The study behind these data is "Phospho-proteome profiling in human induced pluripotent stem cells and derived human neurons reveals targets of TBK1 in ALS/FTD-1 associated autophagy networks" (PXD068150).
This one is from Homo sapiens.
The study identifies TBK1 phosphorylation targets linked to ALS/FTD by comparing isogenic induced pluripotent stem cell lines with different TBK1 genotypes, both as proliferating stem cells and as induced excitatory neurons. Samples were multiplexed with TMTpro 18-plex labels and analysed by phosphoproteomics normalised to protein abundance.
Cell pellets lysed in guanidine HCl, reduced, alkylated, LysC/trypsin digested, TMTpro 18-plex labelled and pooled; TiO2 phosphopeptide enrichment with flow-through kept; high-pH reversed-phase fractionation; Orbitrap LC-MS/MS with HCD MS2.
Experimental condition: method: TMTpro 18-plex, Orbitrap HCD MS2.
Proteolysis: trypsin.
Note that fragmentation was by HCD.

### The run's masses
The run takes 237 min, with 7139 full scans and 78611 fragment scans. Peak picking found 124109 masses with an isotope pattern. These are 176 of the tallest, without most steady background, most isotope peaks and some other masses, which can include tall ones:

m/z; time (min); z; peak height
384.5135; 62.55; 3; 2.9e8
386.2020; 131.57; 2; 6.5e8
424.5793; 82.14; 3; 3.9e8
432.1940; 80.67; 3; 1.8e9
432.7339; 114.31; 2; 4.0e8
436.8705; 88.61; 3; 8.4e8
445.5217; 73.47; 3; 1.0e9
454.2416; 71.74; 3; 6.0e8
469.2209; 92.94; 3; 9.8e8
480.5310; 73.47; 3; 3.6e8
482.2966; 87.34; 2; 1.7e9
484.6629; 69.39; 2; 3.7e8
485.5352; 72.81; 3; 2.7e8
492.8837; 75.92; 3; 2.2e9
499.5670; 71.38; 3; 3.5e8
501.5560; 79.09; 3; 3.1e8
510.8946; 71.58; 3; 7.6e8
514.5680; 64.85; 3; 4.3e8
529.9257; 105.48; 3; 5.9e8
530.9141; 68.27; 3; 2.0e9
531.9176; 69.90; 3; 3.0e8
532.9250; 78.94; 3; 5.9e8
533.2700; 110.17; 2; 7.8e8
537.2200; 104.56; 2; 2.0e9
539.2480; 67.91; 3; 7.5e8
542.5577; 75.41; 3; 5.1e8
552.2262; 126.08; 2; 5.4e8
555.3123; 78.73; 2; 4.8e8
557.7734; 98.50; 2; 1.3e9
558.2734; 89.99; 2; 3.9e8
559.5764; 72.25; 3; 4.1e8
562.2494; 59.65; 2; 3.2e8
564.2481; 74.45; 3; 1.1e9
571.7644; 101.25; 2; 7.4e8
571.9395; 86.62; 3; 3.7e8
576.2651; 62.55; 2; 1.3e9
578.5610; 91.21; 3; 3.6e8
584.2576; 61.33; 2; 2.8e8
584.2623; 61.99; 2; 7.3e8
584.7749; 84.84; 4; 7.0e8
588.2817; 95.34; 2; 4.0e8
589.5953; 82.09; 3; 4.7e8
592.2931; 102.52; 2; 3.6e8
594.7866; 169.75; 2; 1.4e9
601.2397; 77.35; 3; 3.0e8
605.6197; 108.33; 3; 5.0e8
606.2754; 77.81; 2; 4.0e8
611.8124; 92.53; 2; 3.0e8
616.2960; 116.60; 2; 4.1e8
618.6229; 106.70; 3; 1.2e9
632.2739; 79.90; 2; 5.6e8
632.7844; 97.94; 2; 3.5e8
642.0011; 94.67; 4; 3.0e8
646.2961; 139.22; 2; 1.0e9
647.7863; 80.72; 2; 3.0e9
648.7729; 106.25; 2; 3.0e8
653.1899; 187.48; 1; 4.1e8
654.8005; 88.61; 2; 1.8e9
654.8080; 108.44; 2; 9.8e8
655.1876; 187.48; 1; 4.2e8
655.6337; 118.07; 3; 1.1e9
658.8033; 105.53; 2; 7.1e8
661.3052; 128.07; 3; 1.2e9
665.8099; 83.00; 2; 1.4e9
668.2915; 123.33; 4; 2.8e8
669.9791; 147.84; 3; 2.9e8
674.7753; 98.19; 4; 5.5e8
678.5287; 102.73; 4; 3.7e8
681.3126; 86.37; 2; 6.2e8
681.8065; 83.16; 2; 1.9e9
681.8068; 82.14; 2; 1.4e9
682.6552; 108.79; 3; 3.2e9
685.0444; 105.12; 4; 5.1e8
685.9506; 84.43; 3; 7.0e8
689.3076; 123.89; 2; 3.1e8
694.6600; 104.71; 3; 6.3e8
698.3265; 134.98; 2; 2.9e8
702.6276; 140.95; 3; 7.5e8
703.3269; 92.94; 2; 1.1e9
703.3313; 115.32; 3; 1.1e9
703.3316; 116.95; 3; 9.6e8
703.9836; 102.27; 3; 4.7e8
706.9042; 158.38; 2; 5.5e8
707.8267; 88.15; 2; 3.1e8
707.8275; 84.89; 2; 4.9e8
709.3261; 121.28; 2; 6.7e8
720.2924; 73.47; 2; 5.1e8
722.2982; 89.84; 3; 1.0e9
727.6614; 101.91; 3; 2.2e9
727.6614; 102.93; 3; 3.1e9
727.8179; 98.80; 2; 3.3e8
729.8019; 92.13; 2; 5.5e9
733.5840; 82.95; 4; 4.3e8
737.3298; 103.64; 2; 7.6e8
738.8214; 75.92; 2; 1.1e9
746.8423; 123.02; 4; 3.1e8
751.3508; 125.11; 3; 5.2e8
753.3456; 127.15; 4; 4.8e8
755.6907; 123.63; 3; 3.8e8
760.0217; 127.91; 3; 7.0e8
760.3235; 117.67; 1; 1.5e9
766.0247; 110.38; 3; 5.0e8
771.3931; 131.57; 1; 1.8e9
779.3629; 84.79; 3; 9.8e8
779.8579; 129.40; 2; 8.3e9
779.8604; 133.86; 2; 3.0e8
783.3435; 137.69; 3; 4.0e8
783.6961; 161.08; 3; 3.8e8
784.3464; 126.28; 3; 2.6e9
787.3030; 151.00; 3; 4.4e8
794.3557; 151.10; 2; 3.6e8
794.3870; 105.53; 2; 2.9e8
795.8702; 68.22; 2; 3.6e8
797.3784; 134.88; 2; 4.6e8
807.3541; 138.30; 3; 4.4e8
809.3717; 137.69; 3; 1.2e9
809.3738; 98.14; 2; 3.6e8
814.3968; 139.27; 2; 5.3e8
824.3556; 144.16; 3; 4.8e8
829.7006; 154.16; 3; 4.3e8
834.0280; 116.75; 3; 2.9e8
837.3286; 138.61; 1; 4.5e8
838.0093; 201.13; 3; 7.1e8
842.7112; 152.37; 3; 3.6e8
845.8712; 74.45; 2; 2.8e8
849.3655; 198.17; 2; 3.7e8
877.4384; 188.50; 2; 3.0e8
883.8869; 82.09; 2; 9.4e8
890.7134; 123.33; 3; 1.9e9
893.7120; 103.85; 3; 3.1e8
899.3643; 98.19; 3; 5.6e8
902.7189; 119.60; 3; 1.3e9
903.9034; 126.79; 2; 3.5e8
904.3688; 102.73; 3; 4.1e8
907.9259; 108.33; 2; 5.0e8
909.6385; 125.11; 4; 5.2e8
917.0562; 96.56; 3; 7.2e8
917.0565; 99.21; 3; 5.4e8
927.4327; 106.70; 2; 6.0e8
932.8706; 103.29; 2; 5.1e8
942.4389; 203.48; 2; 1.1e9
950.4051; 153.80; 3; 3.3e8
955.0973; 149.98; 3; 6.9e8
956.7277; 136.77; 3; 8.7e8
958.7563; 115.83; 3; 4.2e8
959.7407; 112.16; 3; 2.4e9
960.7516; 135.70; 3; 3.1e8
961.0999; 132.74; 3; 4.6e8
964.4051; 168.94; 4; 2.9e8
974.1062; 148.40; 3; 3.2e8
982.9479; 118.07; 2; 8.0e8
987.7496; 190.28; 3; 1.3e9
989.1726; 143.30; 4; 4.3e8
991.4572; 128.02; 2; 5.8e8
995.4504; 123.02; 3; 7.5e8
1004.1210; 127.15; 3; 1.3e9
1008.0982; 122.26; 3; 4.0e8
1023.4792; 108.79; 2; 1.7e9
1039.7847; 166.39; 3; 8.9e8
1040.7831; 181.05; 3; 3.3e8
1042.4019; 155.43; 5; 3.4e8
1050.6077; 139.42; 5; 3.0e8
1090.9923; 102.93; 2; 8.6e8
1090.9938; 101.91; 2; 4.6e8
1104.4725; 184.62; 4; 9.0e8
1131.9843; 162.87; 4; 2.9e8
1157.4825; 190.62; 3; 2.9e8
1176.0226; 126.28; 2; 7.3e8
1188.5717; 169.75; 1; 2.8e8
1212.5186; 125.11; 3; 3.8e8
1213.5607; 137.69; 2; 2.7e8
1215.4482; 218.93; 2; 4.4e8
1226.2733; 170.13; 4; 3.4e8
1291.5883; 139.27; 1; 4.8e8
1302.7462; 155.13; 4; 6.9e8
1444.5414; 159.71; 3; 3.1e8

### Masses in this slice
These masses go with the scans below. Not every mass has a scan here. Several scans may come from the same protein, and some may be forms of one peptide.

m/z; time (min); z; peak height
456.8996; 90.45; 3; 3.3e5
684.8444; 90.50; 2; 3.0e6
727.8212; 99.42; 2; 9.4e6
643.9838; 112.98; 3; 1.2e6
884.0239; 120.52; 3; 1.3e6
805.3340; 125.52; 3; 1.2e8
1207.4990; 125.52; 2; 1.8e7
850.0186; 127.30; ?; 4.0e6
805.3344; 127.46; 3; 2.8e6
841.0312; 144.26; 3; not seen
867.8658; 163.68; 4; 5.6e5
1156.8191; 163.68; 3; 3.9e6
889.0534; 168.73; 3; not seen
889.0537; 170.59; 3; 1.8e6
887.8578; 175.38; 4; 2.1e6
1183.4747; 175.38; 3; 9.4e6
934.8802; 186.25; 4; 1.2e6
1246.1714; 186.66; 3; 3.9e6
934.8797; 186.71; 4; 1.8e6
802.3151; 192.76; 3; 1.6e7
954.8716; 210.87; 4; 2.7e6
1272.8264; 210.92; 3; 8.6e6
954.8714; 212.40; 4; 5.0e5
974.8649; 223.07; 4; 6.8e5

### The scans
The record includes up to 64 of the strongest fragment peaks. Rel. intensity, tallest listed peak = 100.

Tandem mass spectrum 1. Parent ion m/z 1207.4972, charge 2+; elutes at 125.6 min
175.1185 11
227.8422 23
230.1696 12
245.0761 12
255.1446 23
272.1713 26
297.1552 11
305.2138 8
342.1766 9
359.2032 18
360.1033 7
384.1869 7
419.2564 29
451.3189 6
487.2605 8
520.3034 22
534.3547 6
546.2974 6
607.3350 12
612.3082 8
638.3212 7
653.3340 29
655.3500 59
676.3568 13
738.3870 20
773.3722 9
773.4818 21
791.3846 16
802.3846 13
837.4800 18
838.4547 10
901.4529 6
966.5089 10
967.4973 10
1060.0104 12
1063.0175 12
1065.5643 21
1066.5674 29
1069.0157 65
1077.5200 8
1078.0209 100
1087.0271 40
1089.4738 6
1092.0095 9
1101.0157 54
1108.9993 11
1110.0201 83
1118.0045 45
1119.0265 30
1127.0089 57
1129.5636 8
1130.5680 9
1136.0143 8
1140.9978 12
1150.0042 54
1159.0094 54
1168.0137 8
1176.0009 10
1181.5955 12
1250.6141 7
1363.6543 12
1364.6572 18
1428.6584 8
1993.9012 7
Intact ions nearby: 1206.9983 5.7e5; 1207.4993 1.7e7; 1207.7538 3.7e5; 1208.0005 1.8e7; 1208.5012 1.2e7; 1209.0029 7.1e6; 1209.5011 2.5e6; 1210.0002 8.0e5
Top candidate: [+304.2071]-NTSS[+79.9663]DNS[+79.9663]DVEVM[+15.9949]PAQSPR (near certain)
What each peak is:
mz,ion
175.1185,y1
255.1446,y2-NH3
272.1713,y2
297.1552,PAQ internal
305.2138,cleaved tag
342.1766,y3-NH3
359.2032,y3
384.1869,PAQS internal
419.2564,b1
487.2605,y4
520.3034,b2
607.3350,b3
638.3212,y6-NH3
655.3500,y6
676.3568,b4-H3PO4
738.3870,y7-CH4SO
791.3846,b5-H3PO4
802.3846,y7
901.4529,y8
1065.5643,y10-CH4SO
1129.5636,y10
1130.5680,y10 isotope

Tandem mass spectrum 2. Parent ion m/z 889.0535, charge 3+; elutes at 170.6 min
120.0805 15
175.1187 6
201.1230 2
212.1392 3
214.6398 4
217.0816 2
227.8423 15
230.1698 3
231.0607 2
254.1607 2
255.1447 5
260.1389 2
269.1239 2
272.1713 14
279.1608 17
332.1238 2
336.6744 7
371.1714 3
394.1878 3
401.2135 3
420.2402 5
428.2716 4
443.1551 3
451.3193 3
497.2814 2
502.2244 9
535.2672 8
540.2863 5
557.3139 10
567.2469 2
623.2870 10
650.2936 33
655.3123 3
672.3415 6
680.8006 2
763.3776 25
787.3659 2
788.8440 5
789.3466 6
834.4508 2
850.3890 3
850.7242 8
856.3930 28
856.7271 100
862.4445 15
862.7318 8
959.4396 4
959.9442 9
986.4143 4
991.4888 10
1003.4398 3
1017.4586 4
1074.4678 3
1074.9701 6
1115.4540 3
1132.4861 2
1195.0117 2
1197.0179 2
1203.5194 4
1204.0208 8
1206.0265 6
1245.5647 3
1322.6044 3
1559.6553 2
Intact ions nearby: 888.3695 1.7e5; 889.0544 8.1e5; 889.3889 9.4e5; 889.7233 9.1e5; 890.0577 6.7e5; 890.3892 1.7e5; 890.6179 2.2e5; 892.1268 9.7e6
Top candidate: [+304.2071]-DDDLVEFS[+79.9663]DLESEDDERPR (near certain)
What each peak is:
mz,ion
120.0805,imm(F)
175.1187,y1
214.6398,y3++
217.0816,ES internal
231.0607,DD internal
254.1607,y2-H2O
255.1447,y2-NH3
272.1713,y2
279.1608,y4++
336.6744,y5++
394.1878,y6++
420.2402,b1
428.2716,y3
502.2244,y8++
535.2672,b2
540.2863,y4-NH3
557.3139,y4
623.2870,y10++
650.2936,b3
655.3123,y5-NH3
672.3415,y5
680.8006,y11++
763.3776,b4
787.3659,y6
788.8440,y13-H3PO4++
789.3466,y13-H3PO4++ isotope
834.4508,a5
856.3930,prec-H3PO4+++
862.4445,b5
959.4396,y16-H3PO4++
959.9442,y16-H3PO4++ isotope
986.4143,y8-NH3
991.4888,b6
1003.4398,y8
1074.4678,y18-H3PO4++
1074.9701,y18-H3PO4++ isotope
1115.4540,y9-NH3
1132.4861,y9
1245.5647,y10
1322.6044,b9-H3PO4

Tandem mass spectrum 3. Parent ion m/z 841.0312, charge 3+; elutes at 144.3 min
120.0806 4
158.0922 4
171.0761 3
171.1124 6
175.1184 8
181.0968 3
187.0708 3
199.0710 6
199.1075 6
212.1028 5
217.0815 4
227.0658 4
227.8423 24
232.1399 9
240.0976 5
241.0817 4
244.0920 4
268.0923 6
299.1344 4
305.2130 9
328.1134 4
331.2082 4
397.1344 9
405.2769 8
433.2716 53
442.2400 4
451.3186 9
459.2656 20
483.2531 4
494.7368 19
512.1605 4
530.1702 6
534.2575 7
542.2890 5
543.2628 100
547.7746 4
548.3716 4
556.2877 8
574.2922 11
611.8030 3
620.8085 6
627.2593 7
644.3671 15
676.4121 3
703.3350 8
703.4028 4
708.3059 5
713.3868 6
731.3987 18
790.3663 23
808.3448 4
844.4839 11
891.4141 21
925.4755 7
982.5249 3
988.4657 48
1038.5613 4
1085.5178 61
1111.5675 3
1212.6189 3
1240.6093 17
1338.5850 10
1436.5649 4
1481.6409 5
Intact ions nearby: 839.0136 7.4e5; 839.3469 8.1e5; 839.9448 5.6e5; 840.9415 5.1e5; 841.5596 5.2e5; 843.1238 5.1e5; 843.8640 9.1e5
Top candidate: [+304.2071]-QPNSLS[+79.9663]S[+79.9663]EEPPTSEDQVGR (near certain)
What each peak is:
mz,ion
158.0922,y1-NH3
171.1124,PT-CO internal
175.1184,y1
181.0968,PT-H2O internal
199.0710,SE-H2O internal
199.1075,PT internal
212.1028,PN internal
217.0815,SE internal
232.1399,y2
244.0920,DQ internal
299.1344,PNS internal
305.2130,cleaved tag
331.2082,y3
405.2769,a1
433.2716,b1
442.2400,y4-NH3
459.2656,y4
494.7368,y9++
534.2575,y10-H2O++
543.2628,y10++
556.2877,y5-H2O
574.2922,y5
627.2593,PPTSED internal
644.3671,b3
703.3350,y6
703.4028,a4
713.3868,b4-H2O
731.3987,b4
790.3663,y7
844.4839,b5
891.4141,y8
988.4657,y9
1085.5178,y10
1338.5850,b9-H3PO4
1436.5649,b9

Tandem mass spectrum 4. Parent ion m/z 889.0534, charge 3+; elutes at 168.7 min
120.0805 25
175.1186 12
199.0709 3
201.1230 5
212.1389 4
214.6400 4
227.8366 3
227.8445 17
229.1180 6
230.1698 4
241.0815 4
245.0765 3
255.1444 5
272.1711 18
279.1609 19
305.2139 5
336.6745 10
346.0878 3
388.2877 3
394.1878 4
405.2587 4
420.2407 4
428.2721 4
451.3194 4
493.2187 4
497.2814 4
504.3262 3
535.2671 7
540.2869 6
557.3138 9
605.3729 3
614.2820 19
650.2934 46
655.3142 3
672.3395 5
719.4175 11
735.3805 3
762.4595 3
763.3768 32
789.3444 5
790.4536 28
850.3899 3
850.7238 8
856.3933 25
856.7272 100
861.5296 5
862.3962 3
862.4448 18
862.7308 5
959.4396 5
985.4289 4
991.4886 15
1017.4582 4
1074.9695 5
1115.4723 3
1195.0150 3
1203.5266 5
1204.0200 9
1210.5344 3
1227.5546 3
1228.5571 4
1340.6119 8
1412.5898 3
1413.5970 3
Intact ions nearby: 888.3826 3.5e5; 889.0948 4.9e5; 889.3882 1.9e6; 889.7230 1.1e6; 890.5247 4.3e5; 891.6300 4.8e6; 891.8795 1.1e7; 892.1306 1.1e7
Same precursor as scan 2, but 2 min earlier. A modification may sit on another residue here, which would move the fragments between the two sites. Shared peaks include scan 2's y2, y3, y3++, y4, y4++, y5, y5++ and y6++.
Top candidate: [+304.2071]-DDDLVEFSDLES[+79.9663]EDDERPR (near certain)
What each peak is:
mz,ion
120.0805,imm(F)
175.1186,y1
201.1230,DL-CO internal
214.6400,y3++
229.1180,DL internal
245.0765,ED internal
255.1444,y2-NH3
272.1711,y2
279.1609,y4++
305.2139,cleaved tag
336.6745,y5++
394.1878,y6++
420.2407,b1
428.2721,y3
493.2187,y8-H3PO4++
535.2671,b2
540.2869,y4-NH3
557.3138,y4
614.2820,y10-H3PO4++
650.2934,b3
655.3142,y5-NH3
672.3395,y5
735.3805,a4
763.3768,b4
856.3933,prec-H3PO4+++
862.4448,b5
959.4396,y16-H3PO4++
985.4289,y8-H3PO4
991.4886,b6
1227.5546,y10-H3PO4
1228.5571,y10-H3PO4 isotope
1340.6119,b9

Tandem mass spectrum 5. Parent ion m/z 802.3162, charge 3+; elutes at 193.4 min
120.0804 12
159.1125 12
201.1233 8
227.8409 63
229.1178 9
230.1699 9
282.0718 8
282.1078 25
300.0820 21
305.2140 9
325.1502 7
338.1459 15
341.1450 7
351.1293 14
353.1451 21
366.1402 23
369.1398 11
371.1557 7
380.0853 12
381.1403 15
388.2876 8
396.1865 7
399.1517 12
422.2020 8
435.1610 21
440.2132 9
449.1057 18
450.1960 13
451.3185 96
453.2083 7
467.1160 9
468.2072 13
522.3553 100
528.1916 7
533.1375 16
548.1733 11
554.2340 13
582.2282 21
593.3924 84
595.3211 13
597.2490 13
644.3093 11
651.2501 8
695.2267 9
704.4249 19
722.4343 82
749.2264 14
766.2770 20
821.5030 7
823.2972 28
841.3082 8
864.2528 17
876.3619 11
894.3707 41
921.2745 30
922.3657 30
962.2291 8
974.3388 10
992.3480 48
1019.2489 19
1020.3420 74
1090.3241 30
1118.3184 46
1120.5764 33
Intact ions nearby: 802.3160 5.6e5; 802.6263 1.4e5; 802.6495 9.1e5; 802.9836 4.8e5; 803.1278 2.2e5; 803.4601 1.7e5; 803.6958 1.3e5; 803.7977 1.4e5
Top candidate: unidentified

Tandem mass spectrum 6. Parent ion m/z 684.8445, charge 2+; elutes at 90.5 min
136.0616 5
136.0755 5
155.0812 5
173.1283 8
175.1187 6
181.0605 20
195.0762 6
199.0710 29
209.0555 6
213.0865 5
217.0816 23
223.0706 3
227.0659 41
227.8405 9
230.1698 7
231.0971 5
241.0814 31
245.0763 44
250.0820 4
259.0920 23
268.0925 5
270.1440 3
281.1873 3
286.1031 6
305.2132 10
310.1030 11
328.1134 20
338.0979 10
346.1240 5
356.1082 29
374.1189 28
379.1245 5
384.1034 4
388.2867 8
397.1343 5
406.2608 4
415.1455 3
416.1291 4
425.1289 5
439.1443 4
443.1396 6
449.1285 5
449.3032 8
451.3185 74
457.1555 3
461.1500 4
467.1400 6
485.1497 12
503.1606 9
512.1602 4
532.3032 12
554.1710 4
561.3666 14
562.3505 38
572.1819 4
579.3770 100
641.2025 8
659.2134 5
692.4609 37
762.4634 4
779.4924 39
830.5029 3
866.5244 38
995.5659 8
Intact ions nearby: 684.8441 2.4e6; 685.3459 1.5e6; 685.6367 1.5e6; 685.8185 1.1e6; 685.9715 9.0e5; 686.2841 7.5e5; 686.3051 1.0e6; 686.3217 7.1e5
Top candidate: EDEESSIQK[+304.2071] (near certain)
What each peak is:
mz,ion
217.0816,a2
227.0659,b2-H2O
231.0971,EE-CO internal
241.0814,EE-H2O internal
245.0763,b2
259.0920,EE internal
305.2132,cleaved tag
346.1240,a3
356.1082,b3-H2O
374.1189,b3
451.3185,y1
461.1500,DEES internal
485.1497,b4-H2O
503.1606,b4
561.3666,y2-H2O
562.3505,y2-NH3
572.1819,b5-H2O
579.3770,y2
659.2134,b6-H2O
692.4609,y3
762.4634,y4-NH3
779.4924,y4
866.5244,y5
995.5659,y6

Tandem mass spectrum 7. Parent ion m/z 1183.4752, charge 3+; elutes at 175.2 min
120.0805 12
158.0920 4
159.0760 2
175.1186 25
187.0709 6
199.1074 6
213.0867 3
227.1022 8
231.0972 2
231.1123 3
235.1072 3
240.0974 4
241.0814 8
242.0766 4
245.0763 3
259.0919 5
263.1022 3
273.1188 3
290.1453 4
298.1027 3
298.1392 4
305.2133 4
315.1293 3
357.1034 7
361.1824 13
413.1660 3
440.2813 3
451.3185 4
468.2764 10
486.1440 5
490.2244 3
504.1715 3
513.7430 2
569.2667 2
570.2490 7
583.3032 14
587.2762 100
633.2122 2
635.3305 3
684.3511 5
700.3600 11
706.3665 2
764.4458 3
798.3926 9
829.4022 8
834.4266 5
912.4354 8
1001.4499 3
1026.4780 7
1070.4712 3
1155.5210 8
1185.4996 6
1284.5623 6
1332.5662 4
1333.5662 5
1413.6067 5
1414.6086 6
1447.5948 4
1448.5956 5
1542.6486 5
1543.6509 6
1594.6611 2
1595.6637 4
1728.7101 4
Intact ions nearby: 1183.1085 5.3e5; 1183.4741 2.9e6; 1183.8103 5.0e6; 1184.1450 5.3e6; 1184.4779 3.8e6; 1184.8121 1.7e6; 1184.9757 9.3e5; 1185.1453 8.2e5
Top candidate: [+304.2071]-YDTNNNEEEEGEQFDFDS[+79.9663]GDEIPEADR (near certain)
What each peak is:
mz,ion
120.0805,imm(F)
158.0920,y1-NH3
159.0760,EG-CO internal
175.1186,y1
187.0709,EG internal
199.1074,PE-CO internal
227.1022,PE internal
231.0972,EE-CO internal
235.1072,FD-CO internal
241.0814,EE-H2O internal
245.0763,DE internal
259.0919,EE internal
263.1022,FD internal
273.1188,y2-NH3
290.1453,y2
298.1392,PEA internal
305.2133,cleaved tag
315.1293,GEQ internal
361.1824,y3
413.1660,PEAD internal
440.2813,a1
468.2764,b1
490.2244,y4
569.2667,y5-H2O
570.2490,y5-NH3
583.3032,b2
587.2762,y5
684.3511,b3
700.3600,y6
798.3926,b4
829.4022,y7
912.4354,b5
1001.4499,y9
1026.4780,b6
1070.4712,y10-H3PO4
1155.5210,b7
1185.4996,y11-H3PO4
1284.5623,b8
1332.5662,y12-H3PO4
1333.5662,y12-H3PO4 isotope
1413.6067,b9
1414.6086,b9 isotope
1447.5948,y13-H3PO4
1448.5956,y13-H3PO4 isotope
1542.6486,b10
1543.6509,b10 isotope
1594.6611,y14-H3PO4
1595.6637,y14-H3PO4 isotope
1728.7101,b12

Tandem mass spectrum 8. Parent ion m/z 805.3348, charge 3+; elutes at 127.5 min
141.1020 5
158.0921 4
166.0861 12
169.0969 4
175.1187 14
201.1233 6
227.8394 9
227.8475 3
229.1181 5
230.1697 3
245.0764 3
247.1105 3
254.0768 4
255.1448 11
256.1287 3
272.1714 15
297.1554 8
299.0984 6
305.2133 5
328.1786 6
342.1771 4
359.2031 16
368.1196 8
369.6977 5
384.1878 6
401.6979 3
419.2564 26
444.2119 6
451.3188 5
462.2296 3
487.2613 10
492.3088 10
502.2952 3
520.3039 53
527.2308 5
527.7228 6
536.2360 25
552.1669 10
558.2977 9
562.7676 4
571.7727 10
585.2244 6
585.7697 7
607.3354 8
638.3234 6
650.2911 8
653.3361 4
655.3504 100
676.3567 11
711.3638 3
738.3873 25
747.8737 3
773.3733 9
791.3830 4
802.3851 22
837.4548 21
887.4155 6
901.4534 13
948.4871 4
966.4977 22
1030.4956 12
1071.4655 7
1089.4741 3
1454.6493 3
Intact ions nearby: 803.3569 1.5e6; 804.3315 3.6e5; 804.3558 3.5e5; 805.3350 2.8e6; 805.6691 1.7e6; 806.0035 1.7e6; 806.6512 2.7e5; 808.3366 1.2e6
The same neutral mass as scan 1, in a different charge state, but 2 min later. Shared peaks include scan 1's b3, y1, y2, y3, y4, y6, y7 and y8.
Top candidate: [+304.2071]-NTSS[+79.9663]DNS[+79.9663]DVEVM[+15.9949]PAQSPR (near certain)
What each peak is:
mz,ion
141.1020,PA-CO internal
158.0921,y1-NH3
169.0969,PA internal
175.1187,y1
201.1233,VE-CO internal
229.1181,VE internal
247.1105,VM[+15.9949] internal
255.1448,y2-NH3
272.1714,y2
297.1554,PAQ internal
305.2133,cleaved tag
328.1786,y6++
342.1771,y3-NH3
359.2031,y3
369.6977,y7-CH4SO++
384.1878,PAQS internal
401.6979,y7++
419.2564,b1
487.2613,y4
492.3088,a2
502.2952,b2-H2O
520.3039,b2
558.2977,y5
607.3354,b3
638.3234,y6-NH3
655.3504,y6
676.3567,b4-H3PO4
738.3873,y7-CH4SO
791.3830,b5-H3PO4
802.3851,y7
837.4548,y8-CH4SO
901.4534,y8
966.4977,y9-CH4SO
1030.4956,y9

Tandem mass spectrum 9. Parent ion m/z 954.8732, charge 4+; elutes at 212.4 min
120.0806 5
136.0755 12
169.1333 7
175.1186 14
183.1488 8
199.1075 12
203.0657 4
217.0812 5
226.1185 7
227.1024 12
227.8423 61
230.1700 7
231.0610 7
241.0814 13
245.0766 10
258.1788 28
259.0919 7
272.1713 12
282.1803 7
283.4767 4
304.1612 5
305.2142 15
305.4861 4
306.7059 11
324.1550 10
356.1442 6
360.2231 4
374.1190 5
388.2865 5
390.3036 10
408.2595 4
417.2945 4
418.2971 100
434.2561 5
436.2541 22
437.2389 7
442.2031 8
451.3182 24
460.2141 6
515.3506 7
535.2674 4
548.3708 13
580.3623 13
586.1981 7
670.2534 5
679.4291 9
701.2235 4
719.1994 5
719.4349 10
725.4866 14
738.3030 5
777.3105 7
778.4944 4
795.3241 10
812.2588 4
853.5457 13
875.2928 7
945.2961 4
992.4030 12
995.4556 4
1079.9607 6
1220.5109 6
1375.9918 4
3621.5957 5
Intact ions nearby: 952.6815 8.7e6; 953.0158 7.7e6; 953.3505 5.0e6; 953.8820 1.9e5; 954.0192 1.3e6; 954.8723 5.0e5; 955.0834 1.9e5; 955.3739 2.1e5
Top candidate: [+304.2071]-LPPLQPEEDDDEDEEDDDDLS[+79.9663]QGYDSS[+79.9663]ER (toss-up); [+304.2071]-LPPLQPEEDDDEDEEDDDDLS[+79.9663]QGYDS[+79.9663]SER (long shot)
What each peak is for the leading candidate:
mz,ion
136.0755,imm(Y)
175.1186,y1
304.1612,y2
305.2142,cleaved tag
356.1442,PEE internal
374.1190,EED internal
390.3036,a1
418.2971,b1
436.2541,PPLQ internal
460.2141,y4-H3PO4
515.3506,b2
586.1981,PEEDD internal
701.2235,PEEDDD internal
725.4866,b4
738.3030,y6-H3PO4
795.3241,y7-H3PO4
853.5457,b5
875.2928,y7-H2O

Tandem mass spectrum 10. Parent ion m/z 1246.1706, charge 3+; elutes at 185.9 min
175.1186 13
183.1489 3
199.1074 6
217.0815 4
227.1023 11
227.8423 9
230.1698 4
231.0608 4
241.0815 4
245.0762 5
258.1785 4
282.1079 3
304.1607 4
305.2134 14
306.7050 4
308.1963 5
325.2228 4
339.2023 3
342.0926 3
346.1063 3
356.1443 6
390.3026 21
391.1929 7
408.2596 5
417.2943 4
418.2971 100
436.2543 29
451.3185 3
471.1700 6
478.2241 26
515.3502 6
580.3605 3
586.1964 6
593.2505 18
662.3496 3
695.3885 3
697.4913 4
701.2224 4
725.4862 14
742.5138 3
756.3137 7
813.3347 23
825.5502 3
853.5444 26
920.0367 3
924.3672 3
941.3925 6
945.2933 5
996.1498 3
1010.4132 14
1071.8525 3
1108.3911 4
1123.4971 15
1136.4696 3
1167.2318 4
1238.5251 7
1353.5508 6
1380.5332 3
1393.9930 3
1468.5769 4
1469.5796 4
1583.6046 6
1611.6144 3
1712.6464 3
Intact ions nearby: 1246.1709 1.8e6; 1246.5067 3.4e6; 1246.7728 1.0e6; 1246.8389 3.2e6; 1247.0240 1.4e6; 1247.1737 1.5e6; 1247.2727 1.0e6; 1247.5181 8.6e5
Top candidate: [+304.2071]-LPPLQPEEDDDEDEEDDDDLS[+79.9663]QGYDSSER (near certain)
What each peak is:
mz,ion
175.1186,y1
199.1074,PE-CO internal
217.0815,SE internal
227.1023,PE internal
231.0608,DD internal
245.0762,ED internal
304.1607,y2
305.2134,cleaved tag
308.1963,PPL internal
339.2023,PLQ internal
356.1443,PEE internal
390.3026,a1
391.1929,y3
418.2971,b1
436.2543,PPLQ internal
471.1700,PEED internal
478.2241,y4
515.3502,b2
586.1964,PEEDD internal
593.2505,y5
662.3496,PPLQPE internal
697.4913,a4
701.2224,PEEDDD internal
725.4862,b4
756.3137,y6
813.3347,y7
825.5502,a5
853.5444,b5
924.3672,y8-NH3
941.3925,y8
1010.4132,y9-H3PO4
1108.3911,y9
1123.4971,y10-H3PO4
1238.5251,y11-H3PO4
1353.5508,y12-H3PO4
1468.5769,y13-H3PO4
1469.5796,y13-H3PO4 isotope
1583.6046,y14-H3PO4
1712.6464,y15-H3PO4

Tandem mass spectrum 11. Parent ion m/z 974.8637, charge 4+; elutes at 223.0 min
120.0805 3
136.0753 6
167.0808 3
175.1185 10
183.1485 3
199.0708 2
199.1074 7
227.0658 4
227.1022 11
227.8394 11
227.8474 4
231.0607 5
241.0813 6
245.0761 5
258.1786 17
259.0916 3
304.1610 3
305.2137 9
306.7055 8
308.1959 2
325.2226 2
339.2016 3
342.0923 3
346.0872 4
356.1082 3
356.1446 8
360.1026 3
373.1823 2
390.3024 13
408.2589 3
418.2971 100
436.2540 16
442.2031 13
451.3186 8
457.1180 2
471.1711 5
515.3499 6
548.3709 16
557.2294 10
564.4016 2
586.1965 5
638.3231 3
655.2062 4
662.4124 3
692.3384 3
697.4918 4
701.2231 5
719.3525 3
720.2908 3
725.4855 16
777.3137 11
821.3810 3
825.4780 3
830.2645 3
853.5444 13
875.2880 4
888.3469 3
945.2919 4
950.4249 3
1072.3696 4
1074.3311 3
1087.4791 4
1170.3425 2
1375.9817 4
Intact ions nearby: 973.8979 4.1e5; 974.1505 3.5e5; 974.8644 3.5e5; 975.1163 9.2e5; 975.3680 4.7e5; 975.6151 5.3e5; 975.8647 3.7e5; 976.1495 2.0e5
Relative to scan 10, this peptide measures about 159.94 Da heavier. The peaks in common include that scan's b1, b2, b4, b5, y1 and y2.
Top candidate: [+304.2071]-LPPLQPEEDDDEDEEDDDDLS[+79.9663]QGYDS[+79.9663]S[+79.9663]ER (likely); [+304.2071]-LPPLQPEEDDDEDEEDDDDLS[+79.9663]QGY[+79.9663]DSS[+79.9663]ER (long shot)
What each peak is for the leading candidate:
mz,ion
136.0753,imm(Y)
175.1185,y1
304.1610,y2
305.2137,cleaved tag
308.1959,PPL internal
339.2016,PLQ internal
342.0923,EDD-H2O internal
346.0872,DDD internal
356.1446,PEE internal
360.1026,EDD internal
373.1823,y3-H3PO4
390.3024,a1
418.2971,b1
436.2540,PPLQ internal
471.1711,PEED internal
515.3499,b2
586.1965,PEEDD internal
655.2062,y5-H3PO4
697.4918,a4
701.2231,PEEDDD internal
725.4855,b4
853.5444,b5
875.2880,y7-H3PO4
1170.3425,y9-H3PO4

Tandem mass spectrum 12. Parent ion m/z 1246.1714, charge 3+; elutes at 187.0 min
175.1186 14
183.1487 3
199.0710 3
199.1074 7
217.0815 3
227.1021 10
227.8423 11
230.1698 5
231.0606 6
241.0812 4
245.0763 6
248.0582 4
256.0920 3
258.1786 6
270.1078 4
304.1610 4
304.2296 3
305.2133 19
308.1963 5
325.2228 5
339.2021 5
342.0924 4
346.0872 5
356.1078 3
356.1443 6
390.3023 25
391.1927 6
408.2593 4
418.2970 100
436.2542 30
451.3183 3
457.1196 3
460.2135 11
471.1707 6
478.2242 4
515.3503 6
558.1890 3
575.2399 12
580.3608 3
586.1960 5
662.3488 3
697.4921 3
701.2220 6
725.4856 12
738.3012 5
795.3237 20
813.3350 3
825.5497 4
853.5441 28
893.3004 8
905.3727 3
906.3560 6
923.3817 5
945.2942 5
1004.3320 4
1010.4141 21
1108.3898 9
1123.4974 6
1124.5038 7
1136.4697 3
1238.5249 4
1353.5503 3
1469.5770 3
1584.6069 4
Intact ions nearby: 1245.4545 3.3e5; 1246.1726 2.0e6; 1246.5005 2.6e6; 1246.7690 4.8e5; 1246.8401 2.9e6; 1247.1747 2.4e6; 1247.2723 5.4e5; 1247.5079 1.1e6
Same precursor as scan 10. A modification may sit on another residue here, which would move the fragments between the two sites. Shared peaks include scan 10's b1, b2, b4, b5, y1, y2, y3 and y9.
Top candidate: [+304.2071]-LPPLQPEEDDDEDEEDDDDLSQGYDS[+79.9663]SER (very likely); [+304.2071]-LPPLQPEEDDDEDEEDDDDLSQGYDSS[+79.9663]ER (long shot)
What each peak is for the leading candidate:
mz,ion
175.1186,y1
199.0710,SE-H2O internal
199.1074,PE-CO internal
217.0815,SE internal
227.1021,PE internal
231.0606,DD internal
245.0763,ED internal
304.1610,y2
305.2133,cleaved tag
308.1963,PPL internal
339.2021,PLQ internal
346.0872,DDD internal
356.1443,PEE internal
390.3023,a1
391.1927,y3
418.2970,b1
436.2542,PPLQ internal
460.2135,y4-H3PO4
471.1707,PEED internal
515.3503,b2
558.1890,y4
575.2399,y5-H3PO4
586.1960,PEEDD internal
662.3488,PPLQPE internal
697.4921,a4
701.2220,PEEDDD internal
725.4856,b4
738.3012,y6-H3PO4
795.3237,y7-H3PO4
825.5497,a5
853.5441,b5
893.3004,y7
923.3817,y8-H3PO4
1004.3320,y8-NH3
1010.4141,y9-H3PO4
1108.3898,y9
1123.4974,y10-H3PO4
1124.5038,y10-H3PO4 isotope
1238.5249,y11-H3PO4
1353.5503,y12-H3PO4

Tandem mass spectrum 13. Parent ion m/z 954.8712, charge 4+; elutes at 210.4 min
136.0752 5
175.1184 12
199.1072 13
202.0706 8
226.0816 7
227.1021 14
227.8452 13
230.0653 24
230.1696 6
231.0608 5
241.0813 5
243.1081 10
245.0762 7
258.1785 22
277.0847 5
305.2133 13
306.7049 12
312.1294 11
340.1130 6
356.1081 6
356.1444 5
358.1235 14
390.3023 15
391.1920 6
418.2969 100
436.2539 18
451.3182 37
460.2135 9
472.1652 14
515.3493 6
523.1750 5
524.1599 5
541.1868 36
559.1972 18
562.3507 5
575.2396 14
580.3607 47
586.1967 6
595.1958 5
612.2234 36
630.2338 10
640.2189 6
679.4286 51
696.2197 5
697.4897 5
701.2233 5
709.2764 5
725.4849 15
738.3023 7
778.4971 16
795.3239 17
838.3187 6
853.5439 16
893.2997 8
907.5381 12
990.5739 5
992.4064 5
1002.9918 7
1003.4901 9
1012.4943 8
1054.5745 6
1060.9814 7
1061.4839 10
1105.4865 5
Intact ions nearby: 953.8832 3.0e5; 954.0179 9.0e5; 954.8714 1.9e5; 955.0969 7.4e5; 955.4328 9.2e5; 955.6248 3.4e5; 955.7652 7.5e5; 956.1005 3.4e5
Relative to scan 12, this peptide measures about 79.96 Da heavier. Recurring here: scan 12's b1, b2, b4, b5, y1, y3 and y7.
Top candidate: [+304.2071]-LPPLQPEEDDDEDEEDDDDLS[+79.9663]QGYDS[+79.9663]SER (very likely); [+304.2071]-LPPLQPEEDDDEDEEDDDDLS[+79.9663]QGYDSS[+79.9663]ER (long shot)
What each peak is for the leading candidate:
mz,ion
136.0752,imm(Y)
175.1184,y1
305.2133,cleaved tag
356.1444,PEE internal
390.3023,a1
391.1920,y3
418.2969,b1
436.2539,PPLQ internal
460.2135,y4-H3PO4
515.3493,b2
575.2396,y5-H3PO4
586.1967,PEEDD internal
697.4897,a4
701.2233,PEEDDD internal
725.4849,b4
738.3023,y6-H3PO4
795.3239,y7-H3PO4
853.5439,b5
893.2997,y7

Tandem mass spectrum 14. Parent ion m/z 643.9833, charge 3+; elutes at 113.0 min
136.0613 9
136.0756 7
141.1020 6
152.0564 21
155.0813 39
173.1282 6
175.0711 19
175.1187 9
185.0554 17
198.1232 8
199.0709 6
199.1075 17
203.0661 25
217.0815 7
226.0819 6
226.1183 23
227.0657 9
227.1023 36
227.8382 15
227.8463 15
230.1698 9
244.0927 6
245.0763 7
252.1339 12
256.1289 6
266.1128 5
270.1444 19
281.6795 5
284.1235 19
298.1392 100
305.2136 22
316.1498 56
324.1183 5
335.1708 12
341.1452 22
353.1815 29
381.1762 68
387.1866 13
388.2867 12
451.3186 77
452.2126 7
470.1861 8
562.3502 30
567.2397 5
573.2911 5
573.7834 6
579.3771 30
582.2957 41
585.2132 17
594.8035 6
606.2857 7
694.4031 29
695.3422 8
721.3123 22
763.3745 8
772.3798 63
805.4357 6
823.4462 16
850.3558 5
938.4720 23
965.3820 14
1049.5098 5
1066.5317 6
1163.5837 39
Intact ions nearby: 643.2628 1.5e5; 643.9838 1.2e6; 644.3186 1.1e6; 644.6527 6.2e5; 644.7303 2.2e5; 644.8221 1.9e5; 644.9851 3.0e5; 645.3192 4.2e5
Top candidate: DSLAPGPEPQDEDQK[+304.2071] (near certain)
What each peak is:
mz,ion
155.0813,PG internal
175.0711,a2
185.0554,b2-H2O
198.1232,PQ-CO internal
199.1075,PE-CO internal
203.0661,b2
217.0815,DE-CO internal
226.1183,PQ internal
227.0657,DE-H2O internal
227.1023,PE internal
244.0927,QD internal
245.0763,DE internal
252.1339,PGP internal
266.1128,GPE-H2O internal
281.6795,y2-NH3++
284.1235,GPE internal
298.1392,b3-H2O
305.2136,cleaved tag
316.1498,b3
341.1452,PQD internal
381.1762,PGPE internal
387.1866,b4
451.3186,y1
452.2126,PEPQ internal
470.1861,EPQD internal
562.3502,y2-NH3
567.2397,PEPQD internal
573.2911,y7-H2O++
573.7834,y7-NH3++
579.3771,y2
582.2957,y7++
585.2132,PQDED internal
606.2857,PGPEPQ internal
694.4031,y3
695.3422,y9++
763.3745,y11-H2O++
772.3798,y11++
805.4357,y4-H2O
823.4462,y4
938.4720,y5
1049.5098,y6-NH3
1066.5317,y6
1163.5837,y7

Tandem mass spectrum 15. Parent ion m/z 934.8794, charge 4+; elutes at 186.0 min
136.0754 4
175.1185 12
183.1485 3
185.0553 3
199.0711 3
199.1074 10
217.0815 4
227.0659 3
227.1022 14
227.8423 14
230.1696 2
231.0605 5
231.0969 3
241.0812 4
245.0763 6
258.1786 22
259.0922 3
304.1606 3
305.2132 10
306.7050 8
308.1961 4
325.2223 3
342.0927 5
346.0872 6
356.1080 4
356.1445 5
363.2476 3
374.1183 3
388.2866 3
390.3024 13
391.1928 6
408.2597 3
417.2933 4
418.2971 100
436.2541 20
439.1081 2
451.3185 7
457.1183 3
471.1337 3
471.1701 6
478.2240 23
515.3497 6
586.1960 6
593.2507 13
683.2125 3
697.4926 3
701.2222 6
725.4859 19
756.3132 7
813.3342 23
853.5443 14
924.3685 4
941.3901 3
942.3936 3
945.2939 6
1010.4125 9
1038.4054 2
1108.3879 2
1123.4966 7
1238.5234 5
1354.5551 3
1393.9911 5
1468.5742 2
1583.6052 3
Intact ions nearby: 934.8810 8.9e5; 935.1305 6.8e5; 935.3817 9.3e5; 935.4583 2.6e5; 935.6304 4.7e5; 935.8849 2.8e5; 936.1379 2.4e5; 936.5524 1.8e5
Same neutral mass as scan 10, at another charge and at about the same time. Recurring here: scan 10's y2, y3, y4, y5, y6, y7, y8 and y9.
Top candidate: [+304.2071]-LPPLQPEEDDDEDEEDDDDLS[+79.9663]QGYDSSER (near certain)
What each peak is:
mz,ion
136.0754,imm(Y)
175.1185,y1
199.0711,SE-H2O internal
199.1074,PE-CO internal
217.0815,SE internal
227.0659,ED-H2O internal
227.1022,PE internal
231.0605,DD internal
231.0969,EE-CO internal
241.0812,EE-H2O internal
245.0763,ED internal
259.0922,EE internal
304.1606,y2
305.2132,cleaved tag
308.1961,PPL internal
346.0872,DDD internal
356.1080,EED-H2O internal
356.1445,PEE internal
374.1183,EED internal
390.3024,a1
391.1928,y3
418.2971,b1
436.2541,PPLQ internal
471.1701,PEED internal
478.2240,y4
515.3497,b2
586.1960,PEEDD internal
593.2507,y5
697.4926,a4
701.2222,PEEDDD internal
725.4859,b4
756.3132,y6
813.3342,y7
853.5443,b5
924.3685,y8-NH3
941.3901,y8
942.3936,y8 isotope
1010.4125,y9-H3PO4
1108.3879,y9
1123.4966,y10-H3PO4
1238.5234,y11-H3PO4
1468.5742,y13-H3PO4
1583.6052,y14-H3PO4

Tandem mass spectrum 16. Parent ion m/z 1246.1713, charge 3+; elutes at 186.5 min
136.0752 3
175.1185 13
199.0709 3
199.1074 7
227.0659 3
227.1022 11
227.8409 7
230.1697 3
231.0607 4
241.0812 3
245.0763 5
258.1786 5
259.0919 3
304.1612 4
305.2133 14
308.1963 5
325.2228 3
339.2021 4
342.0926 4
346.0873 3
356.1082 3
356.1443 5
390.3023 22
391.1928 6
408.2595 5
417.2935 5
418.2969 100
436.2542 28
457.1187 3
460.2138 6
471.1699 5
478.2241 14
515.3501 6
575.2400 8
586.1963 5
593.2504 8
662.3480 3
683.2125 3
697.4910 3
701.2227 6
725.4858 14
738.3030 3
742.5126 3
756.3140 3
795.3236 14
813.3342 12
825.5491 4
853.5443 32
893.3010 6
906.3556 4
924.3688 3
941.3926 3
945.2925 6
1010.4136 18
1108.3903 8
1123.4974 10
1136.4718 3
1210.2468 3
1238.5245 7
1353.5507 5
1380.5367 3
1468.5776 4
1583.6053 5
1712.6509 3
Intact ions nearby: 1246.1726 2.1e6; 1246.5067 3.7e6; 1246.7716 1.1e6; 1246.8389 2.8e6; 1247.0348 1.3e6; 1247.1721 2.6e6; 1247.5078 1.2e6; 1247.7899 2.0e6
Same precursor as scan 12. A modification may sit on another residue here, which would move the fragments between the two sites. The peaks in common include scan 12's b1, b2, b4, b5, y1, y2, y3 and y9.
Top candidate: [+304.2071]-LPPLQPEEDDDEDEEDDDDLS[+79.9663]QGYDSSER (near certain)
What each peak is:
mz,ion
136.0752,imm(Y)
175.1185,y1
199.1074,PE-CO internal
227.0659,ED-H2O internal
227.1022,PE internal
231.0607,DD internal
241.0812,EE-H2O internal
245.0763,ED internal
259.0919,EE internal
304.1612,y2
305.2133,cleaved tag
308.1963,PPL internal
339.2021,PLQ internal
346.0873,DDD internal
356.1443,PEE internal
390.3023,a1
391.1928,y3
418.2969,b1
436.2542,PPLQ internal
460.2138,y4-H2O
471.1699,PEED internal
478.2241,y4
515.3501,b2
575.2400,y5-H2O
586.1963,PEEDD internal
593.2504,y5
662.3480,PPLQPE internal
697.4910,a4
701.2227,PEEDDD internal
725.4858,b4
738.3030,y6-H2O
756.3140,y6
795.3236,y7-H2O
813.3342,y7
825.5491,a5
853.5443,b5
924.3688,y8-NH3
941.3926,y8
1010.4136,y9-H3PO4
1108.3903,y9
1123.4974,y10-H3PO4
1238.5245,y11-H3PO4
1353.5507,y12-H3PO4
1468.5776,y13-H3PO4
1583.6053,y14-H3PO4
1712.6509,y15-H3PO4

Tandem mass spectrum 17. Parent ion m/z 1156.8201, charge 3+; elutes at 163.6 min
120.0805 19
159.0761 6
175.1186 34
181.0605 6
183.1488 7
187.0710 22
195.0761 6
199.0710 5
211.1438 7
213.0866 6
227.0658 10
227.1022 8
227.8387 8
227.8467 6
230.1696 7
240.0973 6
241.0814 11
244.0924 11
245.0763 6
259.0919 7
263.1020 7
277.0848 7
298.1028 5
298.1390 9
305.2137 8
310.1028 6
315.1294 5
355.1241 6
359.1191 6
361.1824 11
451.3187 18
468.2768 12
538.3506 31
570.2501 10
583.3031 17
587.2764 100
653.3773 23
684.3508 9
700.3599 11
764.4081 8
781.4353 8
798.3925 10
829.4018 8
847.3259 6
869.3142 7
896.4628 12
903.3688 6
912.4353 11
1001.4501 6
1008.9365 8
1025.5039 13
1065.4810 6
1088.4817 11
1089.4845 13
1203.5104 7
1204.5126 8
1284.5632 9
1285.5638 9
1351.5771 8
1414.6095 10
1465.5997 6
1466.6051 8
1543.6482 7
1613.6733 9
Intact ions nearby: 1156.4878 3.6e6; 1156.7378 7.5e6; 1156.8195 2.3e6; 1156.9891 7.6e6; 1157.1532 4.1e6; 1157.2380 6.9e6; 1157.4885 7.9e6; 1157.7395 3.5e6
Against scan 7, the neutral mass is about 79.97 Da lighter. Recurring here: that scan's b5, b8, y1, y3, y5, y6, y7 and y9.
Top candidate: [+304.2071]-YDTNNNEEEEGEQFDFDSGDEIPEADR (near certain)
What each peak is:
mz,ion
120.0805,imm(F)
159.0761,EG-CO internal
175.1186,y1
183.1488,IP-CO internal
187.0710,EG internal
211.1438,IP internal
227.0658,DE-H2O internal
227.1022,PE internal
241.0814,EE-H2O internal
244.0924,NE internal
245.0763,DE internal
259.0919,EE internal
263.1020,FD internal
298.1390,PEA internal
305.2137,cleaved tag
315.1294,GEQ internal
361.1824,y3
468.2768,b1
570.2501,y5-NH3
583.3031,b2
587.2764,y5
684.3508,b3
700.3599,y6
798.3925,b4
829.4018,y7
912.4353,b5
1001.4501,y9
1088.4817,y10
1089.4845,y10 isotope
1203.5104,y11
1204.5126,y11 isotope
1284.5632,b8
1285.5638,b8 isotope
1465.5997,y13
1466.6051,y13 isotope

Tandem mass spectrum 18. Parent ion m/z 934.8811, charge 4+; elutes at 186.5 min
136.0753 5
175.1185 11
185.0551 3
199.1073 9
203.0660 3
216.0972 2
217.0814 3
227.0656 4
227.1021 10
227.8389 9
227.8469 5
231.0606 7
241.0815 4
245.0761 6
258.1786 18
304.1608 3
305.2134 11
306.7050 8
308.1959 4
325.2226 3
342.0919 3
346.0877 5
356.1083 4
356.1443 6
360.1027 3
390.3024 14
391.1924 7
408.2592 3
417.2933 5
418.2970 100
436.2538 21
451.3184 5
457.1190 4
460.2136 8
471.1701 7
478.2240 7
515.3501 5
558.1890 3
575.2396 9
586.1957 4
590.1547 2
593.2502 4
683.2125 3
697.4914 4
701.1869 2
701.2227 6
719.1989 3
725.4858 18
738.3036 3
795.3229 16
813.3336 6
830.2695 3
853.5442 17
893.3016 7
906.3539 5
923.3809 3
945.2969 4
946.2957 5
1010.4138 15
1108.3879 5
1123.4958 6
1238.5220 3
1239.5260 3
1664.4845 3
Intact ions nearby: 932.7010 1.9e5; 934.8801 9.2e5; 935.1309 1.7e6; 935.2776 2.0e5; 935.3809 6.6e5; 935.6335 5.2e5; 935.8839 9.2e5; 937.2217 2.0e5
Same neutral mass as scan 12, at another charge and at about the same time. Shared peaks include scan 12's b4, b5, y1, y2, y3, y4, y7 and y9.
Top candidate: [+304.2071]-LPPLQPEEDDDEDEEDDDDLSQGYDS[+79.9663]SER (very likely)
What each peak is:
mz,ion
136.0753,imm(Y)
175.1185,y1
199.1073,PE-CO internal
203.0660,DD-CO internal
216.0972,SQ internal
217.0814,SE internal
227.0656,ED-H2O internal
227.1021,PE internal
231.0606,DD internal
245.0761,ED internal
304.1608,y2
305.2134,cleaved tag
308.1959,PPL internal
342.0919,EDD-H2O internal
346.0877,DDD internal
356.1443,PEE internal
360.1027,EDD internal
390.3024,a1
391.1924,y3
418.2970,b1
436.2538,PPLQ internal
460.2136,y4-H3PO4
471.1701,PEED internal
515.3501,b2
558.1890,y4
575.2396,y5-H3PO4
586.1957,PEEDD internal
697.4914,a4
701.2227,PEEDDD internal
725.4858,b4
738.3036,y6-H3PO4
795.3229,y7-H3PO4
853.5442,b5
893.3016,y7
923.3809,y8-H3PO4
1010.4138,y9-H3PO4
1108.3879,y9
1123.4958,y10-H3PO4
1238.5220,y11-H3PO4
1239.5260,y11-H3PO4 isotope

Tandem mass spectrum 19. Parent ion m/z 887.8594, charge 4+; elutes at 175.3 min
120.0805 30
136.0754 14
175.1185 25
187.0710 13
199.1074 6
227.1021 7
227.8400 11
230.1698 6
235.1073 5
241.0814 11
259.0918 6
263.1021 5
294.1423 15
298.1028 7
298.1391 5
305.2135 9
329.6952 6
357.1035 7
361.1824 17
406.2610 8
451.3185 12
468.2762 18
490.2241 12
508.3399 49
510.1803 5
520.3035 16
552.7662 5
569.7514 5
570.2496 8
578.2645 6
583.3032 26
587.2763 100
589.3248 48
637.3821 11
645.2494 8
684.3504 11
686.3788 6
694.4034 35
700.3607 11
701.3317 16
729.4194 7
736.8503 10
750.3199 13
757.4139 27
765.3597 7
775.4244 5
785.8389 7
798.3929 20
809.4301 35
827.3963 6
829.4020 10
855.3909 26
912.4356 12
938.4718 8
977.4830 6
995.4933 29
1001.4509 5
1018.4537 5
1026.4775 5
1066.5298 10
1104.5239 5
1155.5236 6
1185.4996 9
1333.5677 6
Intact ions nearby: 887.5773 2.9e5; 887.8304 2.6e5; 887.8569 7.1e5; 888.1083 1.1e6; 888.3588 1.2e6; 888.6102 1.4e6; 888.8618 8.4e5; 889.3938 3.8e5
Same neutral mass as scan 7, in a different charge state and at about the same time. Recurring here: that scan's b7, y1, y3, y4, y5, y6, y7 and y9.
Top candidate: [+304.2071]-YDTNNNEEEEGEQFDFDS[+79.9663]GDEIPEADR (near certain)
What each peak is:
mz,ion
120.0805,imm(F)
136.0754,imm(Y)
175.1185,y1
294.1423,y5++
298.1391,PEA internal
305.2135,cleaved tag
361.1824,y3
468.2762,b1
490.2241,y4
570.2496,y5-NH3
583.3032,b2
587.2763,y5
684.3504,b3
700.3607,y6
798.3929,b4
829.4020,y7
912.4356,b5
1001.4509,y9
1026.4775,b6
1155.5236,b7
1185.4996,y11-H3PO4

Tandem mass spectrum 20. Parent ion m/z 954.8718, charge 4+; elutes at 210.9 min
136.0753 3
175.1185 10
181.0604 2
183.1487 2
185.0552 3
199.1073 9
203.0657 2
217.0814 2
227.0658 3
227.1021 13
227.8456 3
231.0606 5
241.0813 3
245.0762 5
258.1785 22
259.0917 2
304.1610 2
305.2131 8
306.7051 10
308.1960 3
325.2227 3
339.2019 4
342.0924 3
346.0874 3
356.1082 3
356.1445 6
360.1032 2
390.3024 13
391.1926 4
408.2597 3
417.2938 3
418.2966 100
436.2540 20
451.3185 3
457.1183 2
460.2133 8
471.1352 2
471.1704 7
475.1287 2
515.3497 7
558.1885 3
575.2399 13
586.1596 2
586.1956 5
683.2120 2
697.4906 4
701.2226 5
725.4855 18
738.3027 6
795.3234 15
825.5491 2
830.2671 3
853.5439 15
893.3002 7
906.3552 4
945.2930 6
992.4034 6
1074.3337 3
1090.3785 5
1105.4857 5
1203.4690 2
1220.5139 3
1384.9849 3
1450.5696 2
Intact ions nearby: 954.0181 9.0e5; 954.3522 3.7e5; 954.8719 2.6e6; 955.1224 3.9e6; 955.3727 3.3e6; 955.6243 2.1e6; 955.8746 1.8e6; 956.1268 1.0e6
Same precursor as scan 13. The peaks in common include that scan's b1, b2, b4, b5, y1, y3 and y7.
Top candidate: [+304.2071]-LPPLQPEEDDDEDEEDDDDLS[+79.9663]QGYDS[+79.9663]SER (very likely)
What each peak is:
mz,ion
136.0753,imm(Y)
175.1185,y1
199.1073,PE-CO internal
203.0657,DD-CO internal
217.0814,SE internal
227.0658,ED-H2O internal
227.1021,PE internal
231.0606,DD internal
241.0813,EE-H2O internal
245.0762,ED internal
259.0917,EE internal
304.1610,y2
305.2131,cleaved tag
308.1960,PPL internal
339.2019,PLQ internal
342.0924,EDD-H2O internal
346.0874,DDD internal
356.1445,PEE internal
360.1032,EDD internal
390.3024,a1
391.1926,y3
418.2966,b1
436.2540,PPLQ internal
460.2133,y4-H3PO4
471.1704,PEED internal
475.1287,EDDD internal
515.3497,b2
558.1885,y4
575.2399,y5-H3PO4
586.1956,PEEDD internal
697.4906,a4
701.2226,PEEDDD internal
725.4855,b4
738.3027,y6-H3PO4
795.3234,y7-H3PO4
825.5491,a5
853.5439,b5
893.3002,y7
1090.3785,y9-H3PO4
1203.4690,y10-H3PO4

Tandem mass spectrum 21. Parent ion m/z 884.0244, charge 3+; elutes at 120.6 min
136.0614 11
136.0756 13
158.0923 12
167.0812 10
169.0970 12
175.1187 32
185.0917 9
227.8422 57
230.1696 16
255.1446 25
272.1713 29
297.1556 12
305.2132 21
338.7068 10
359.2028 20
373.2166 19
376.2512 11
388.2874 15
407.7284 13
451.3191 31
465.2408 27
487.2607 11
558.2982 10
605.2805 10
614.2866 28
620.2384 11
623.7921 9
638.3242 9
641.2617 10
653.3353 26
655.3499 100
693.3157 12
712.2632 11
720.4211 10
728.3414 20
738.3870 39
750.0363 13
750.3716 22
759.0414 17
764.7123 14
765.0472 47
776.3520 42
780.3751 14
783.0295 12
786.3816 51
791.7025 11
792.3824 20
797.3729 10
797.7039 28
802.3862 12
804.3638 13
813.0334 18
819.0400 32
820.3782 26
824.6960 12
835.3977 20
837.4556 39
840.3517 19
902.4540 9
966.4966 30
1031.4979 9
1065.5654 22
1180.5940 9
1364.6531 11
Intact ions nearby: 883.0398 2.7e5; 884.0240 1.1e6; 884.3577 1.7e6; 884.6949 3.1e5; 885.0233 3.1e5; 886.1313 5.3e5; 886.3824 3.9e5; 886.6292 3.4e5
Against scan 8, the neutral mass is about 236.07 Da heavier. Shared peaks include that scan's y1, y2, y3, y4, y5, y6 and y7.
Top candidate: [+304.2071]-RNTS[+79.9663]S[+79.9663]DNS[+79.9663]DVEVM[+15.9949]PAQSPR (very likely)
What each peak is:
mz,ion
158.0923,y1-NH3
175.1187,y1
255.1446,y2-NH3
272.1713,y2
297.1556,PAQ internal
305.2132,cleaved tag
338.7068,b3++
359.2028,y3
373.2166,b4-H3PO4++
487.2607,y4
558.2982,y5
614.2866,y11-NH3++
620.2384,b7++
638.3242,y6-NH3
655.3499,y6
712.2632,b9-H3PO4++
738.3870,y7-CH4SO
802.3862,y7
837.4556,y8-CH4SO
966.4966,y9-CH4SO
1065.5654,y10-CH4SO
1180.5940,y11-CH4SO

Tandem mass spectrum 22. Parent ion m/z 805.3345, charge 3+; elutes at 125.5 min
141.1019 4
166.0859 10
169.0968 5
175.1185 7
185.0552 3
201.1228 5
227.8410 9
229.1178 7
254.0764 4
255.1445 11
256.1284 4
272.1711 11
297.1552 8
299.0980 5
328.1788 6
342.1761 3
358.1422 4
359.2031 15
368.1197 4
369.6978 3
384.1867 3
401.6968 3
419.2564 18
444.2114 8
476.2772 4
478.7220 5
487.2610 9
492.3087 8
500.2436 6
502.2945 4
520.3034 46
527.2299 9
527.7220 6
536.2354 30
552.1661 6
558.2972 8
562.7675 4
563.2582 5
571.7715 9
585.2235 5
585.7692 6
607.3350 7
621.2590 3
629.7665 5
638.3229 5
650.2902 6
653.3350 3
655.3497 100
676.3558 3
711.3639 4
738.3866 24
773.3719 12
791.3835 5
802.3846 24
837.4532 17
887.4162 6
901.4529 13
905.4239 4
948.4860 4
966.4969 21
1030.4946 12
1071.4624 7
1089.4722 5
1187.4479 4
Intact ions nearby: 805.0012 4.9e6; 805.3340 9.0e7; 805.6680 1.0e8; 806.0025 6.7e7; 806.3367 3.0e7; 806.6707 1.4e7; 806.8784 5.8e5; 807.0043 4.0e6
The same precursor as scan 8, but 2 min earlier. Recurring here: scan 8's y4, y5, y6, y6++, y7, y7++, y8 and y9.
Top candidate: [+304.2071]-NTSS[+79.9663]DNS[+79.9663]DVEVM[+15.9949]PAQSPR (very likely)
What each peak is:
mz,ion
141.1019,PA-CO internal
169.0968,PA internal
175.1185,y1
201.1228,VE-CO internal
229.1178,VE internal
255.1445,y2-NH3
272.1711,y2
297.1552,PAQ internal
328.1788,y6++
342.1761,y3-NH3
359.2031,y3
369.6978,y7-CH4SO++
384.1867,PAQS internal
401.6968,y7++
419.2564,b1
487.2610,y4
492.3087,a2
502.2945,b2-H2O
520.3034,b2
558.2972,y5
607.3350,b3
638.3229,y6-NH3
655.3497,y6
676.3558,b4-H3PO4
738.3866,y7-CH4SO
791.3835,b5-H3PO4
802.3846,y7
837.4532,y8-CH4SO
901.4529,y8
905.4239,b6-H3PO4
966.4969,y9-CH4SO
1030.4946,y9
1187.4479,b8-H3PO4

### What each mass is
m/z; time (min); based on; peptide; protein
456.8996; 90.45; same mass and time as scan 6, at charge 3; EDEESSIQK[+304.2071]; CHD8
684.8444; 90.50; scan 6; EDEESSIQK[+304.2071]; CHD8
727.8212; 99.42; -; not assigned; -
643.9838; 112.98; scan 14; DSLAPGPEPQDEDQK[+304.2071]; ARHGEF10
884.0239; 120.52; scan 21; [+304.2071]-RNTS[+79.9663]S[+79.9663]DNS[+79.9663]DVEVM[+15.9949]PAQSPR; CHD8
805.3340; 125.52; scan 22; [+304.2071]-NTSS[+79.9663]DNS[+79.9663]DVEVM[+15.9949]PAQSPR; CHD8
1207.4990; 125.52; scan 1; [+304.2071]-NTSS[+79.9663]DNS[+79.9663]DVEVM[+15.9949]PAQSPR; CHD8
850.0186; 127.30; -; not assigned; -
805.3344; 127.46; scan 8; [+304.2071]-NTSS[+79.9663]DNS[+79.9663]DVEVM[+15.9949]PAQSPR; CHD8
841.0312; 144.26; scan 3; [+304.2071]-QPNSLS[+79.9663]S[+79.9663]EEPPTSEDQVGR; ARHGEF10
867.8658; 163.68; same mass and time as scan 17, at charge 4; [+304.2071]-YDTNNNEEEEGEQFDFDSGDEIPEADR; ARHGEF10
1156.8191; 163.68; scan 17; [+304.2071]-YDTNNNEEEEGEQFDFDSGDEIPEADR; ARHGEF10
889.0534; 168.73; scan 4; [+304.2071]-DDDLVEFSDLES[+79.9663]EDDERPR; CHD8
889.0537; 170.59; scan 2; [+304.2071]-DDDLVEFS[+79.9663]DLESEDDERPR; CHD8
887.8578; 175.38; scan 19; [+304.2071]-YDTNNNEEEEGEQFDFDS[+79.9663]GDEIPEADR; ARHGEF10
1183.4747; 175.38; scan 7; [+304.2071]-YDTNNNEEEEGEQFDFDS[+79.9663]GDEIPEADR; ARHGEF10
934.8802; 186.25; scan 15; [+304.2071]-LPPLQPEEDDDEDEEDDDDLS[+79.9663]QGYDSSER; CHD8
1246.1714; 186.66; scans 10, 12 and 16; [+304.2071]-LPPLQPEEDDDEDEEDDDDLS[+79.9663]QGYDSSER; CHD8
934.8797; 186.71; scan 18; [+304.2071]-LPPLQPEEDDDEDEEDDDDLSQGYDS[+79.9663]SER; CHD8
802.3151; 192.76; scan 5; not assigned; -
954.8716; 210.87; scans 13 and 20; [+304.2071]-LPPLQPEEDDDEDEEDDDDLS[+79.9663]QGYDS[+79.9663]SER; CHD8
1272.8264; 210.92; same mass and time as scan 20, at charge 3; [+304.2071]-LPPLQPEEDDDEDEEDDDDLS[+79.9663]QGYDS[+79.9663]SER; CHD8
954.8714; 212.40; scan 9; [+304.2071]-LPPLQPEEDDDEDEEDDDDLS[+79.9663]QGYDSS[+79.9663]ER (site uncertain); CHD8
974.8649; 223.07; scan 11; [+304.2071]-LPPLQPEEDDDEDEEDDDDLS[+79.9663]QGYDS[+79.9663]S[+79.9663]ER (uncertain); CHD8, if the peptide is right

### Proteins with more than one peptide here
- Scans 1, 2, 4, 6, 8, 9, 10, 12, 13, 15, 16, 18, 20, 21 and 22: 5 peptides of Chromodomain-helicase-DNA-binding protein 8 (CHD8, Q9HCK8). These scans cover residues 546-573, 1413-1431 and 2531-2559 of its 2581 residues. Scan 11 may belong here too.
- Scans 3, 7, 14, 17 and 19: 3 peptides of Rho guanine nucleotide exchange factor 10 (ARHGEF10, O15013). These scans cover residues 42-68, 195-213 and 1231-1245 of its 1369 residues.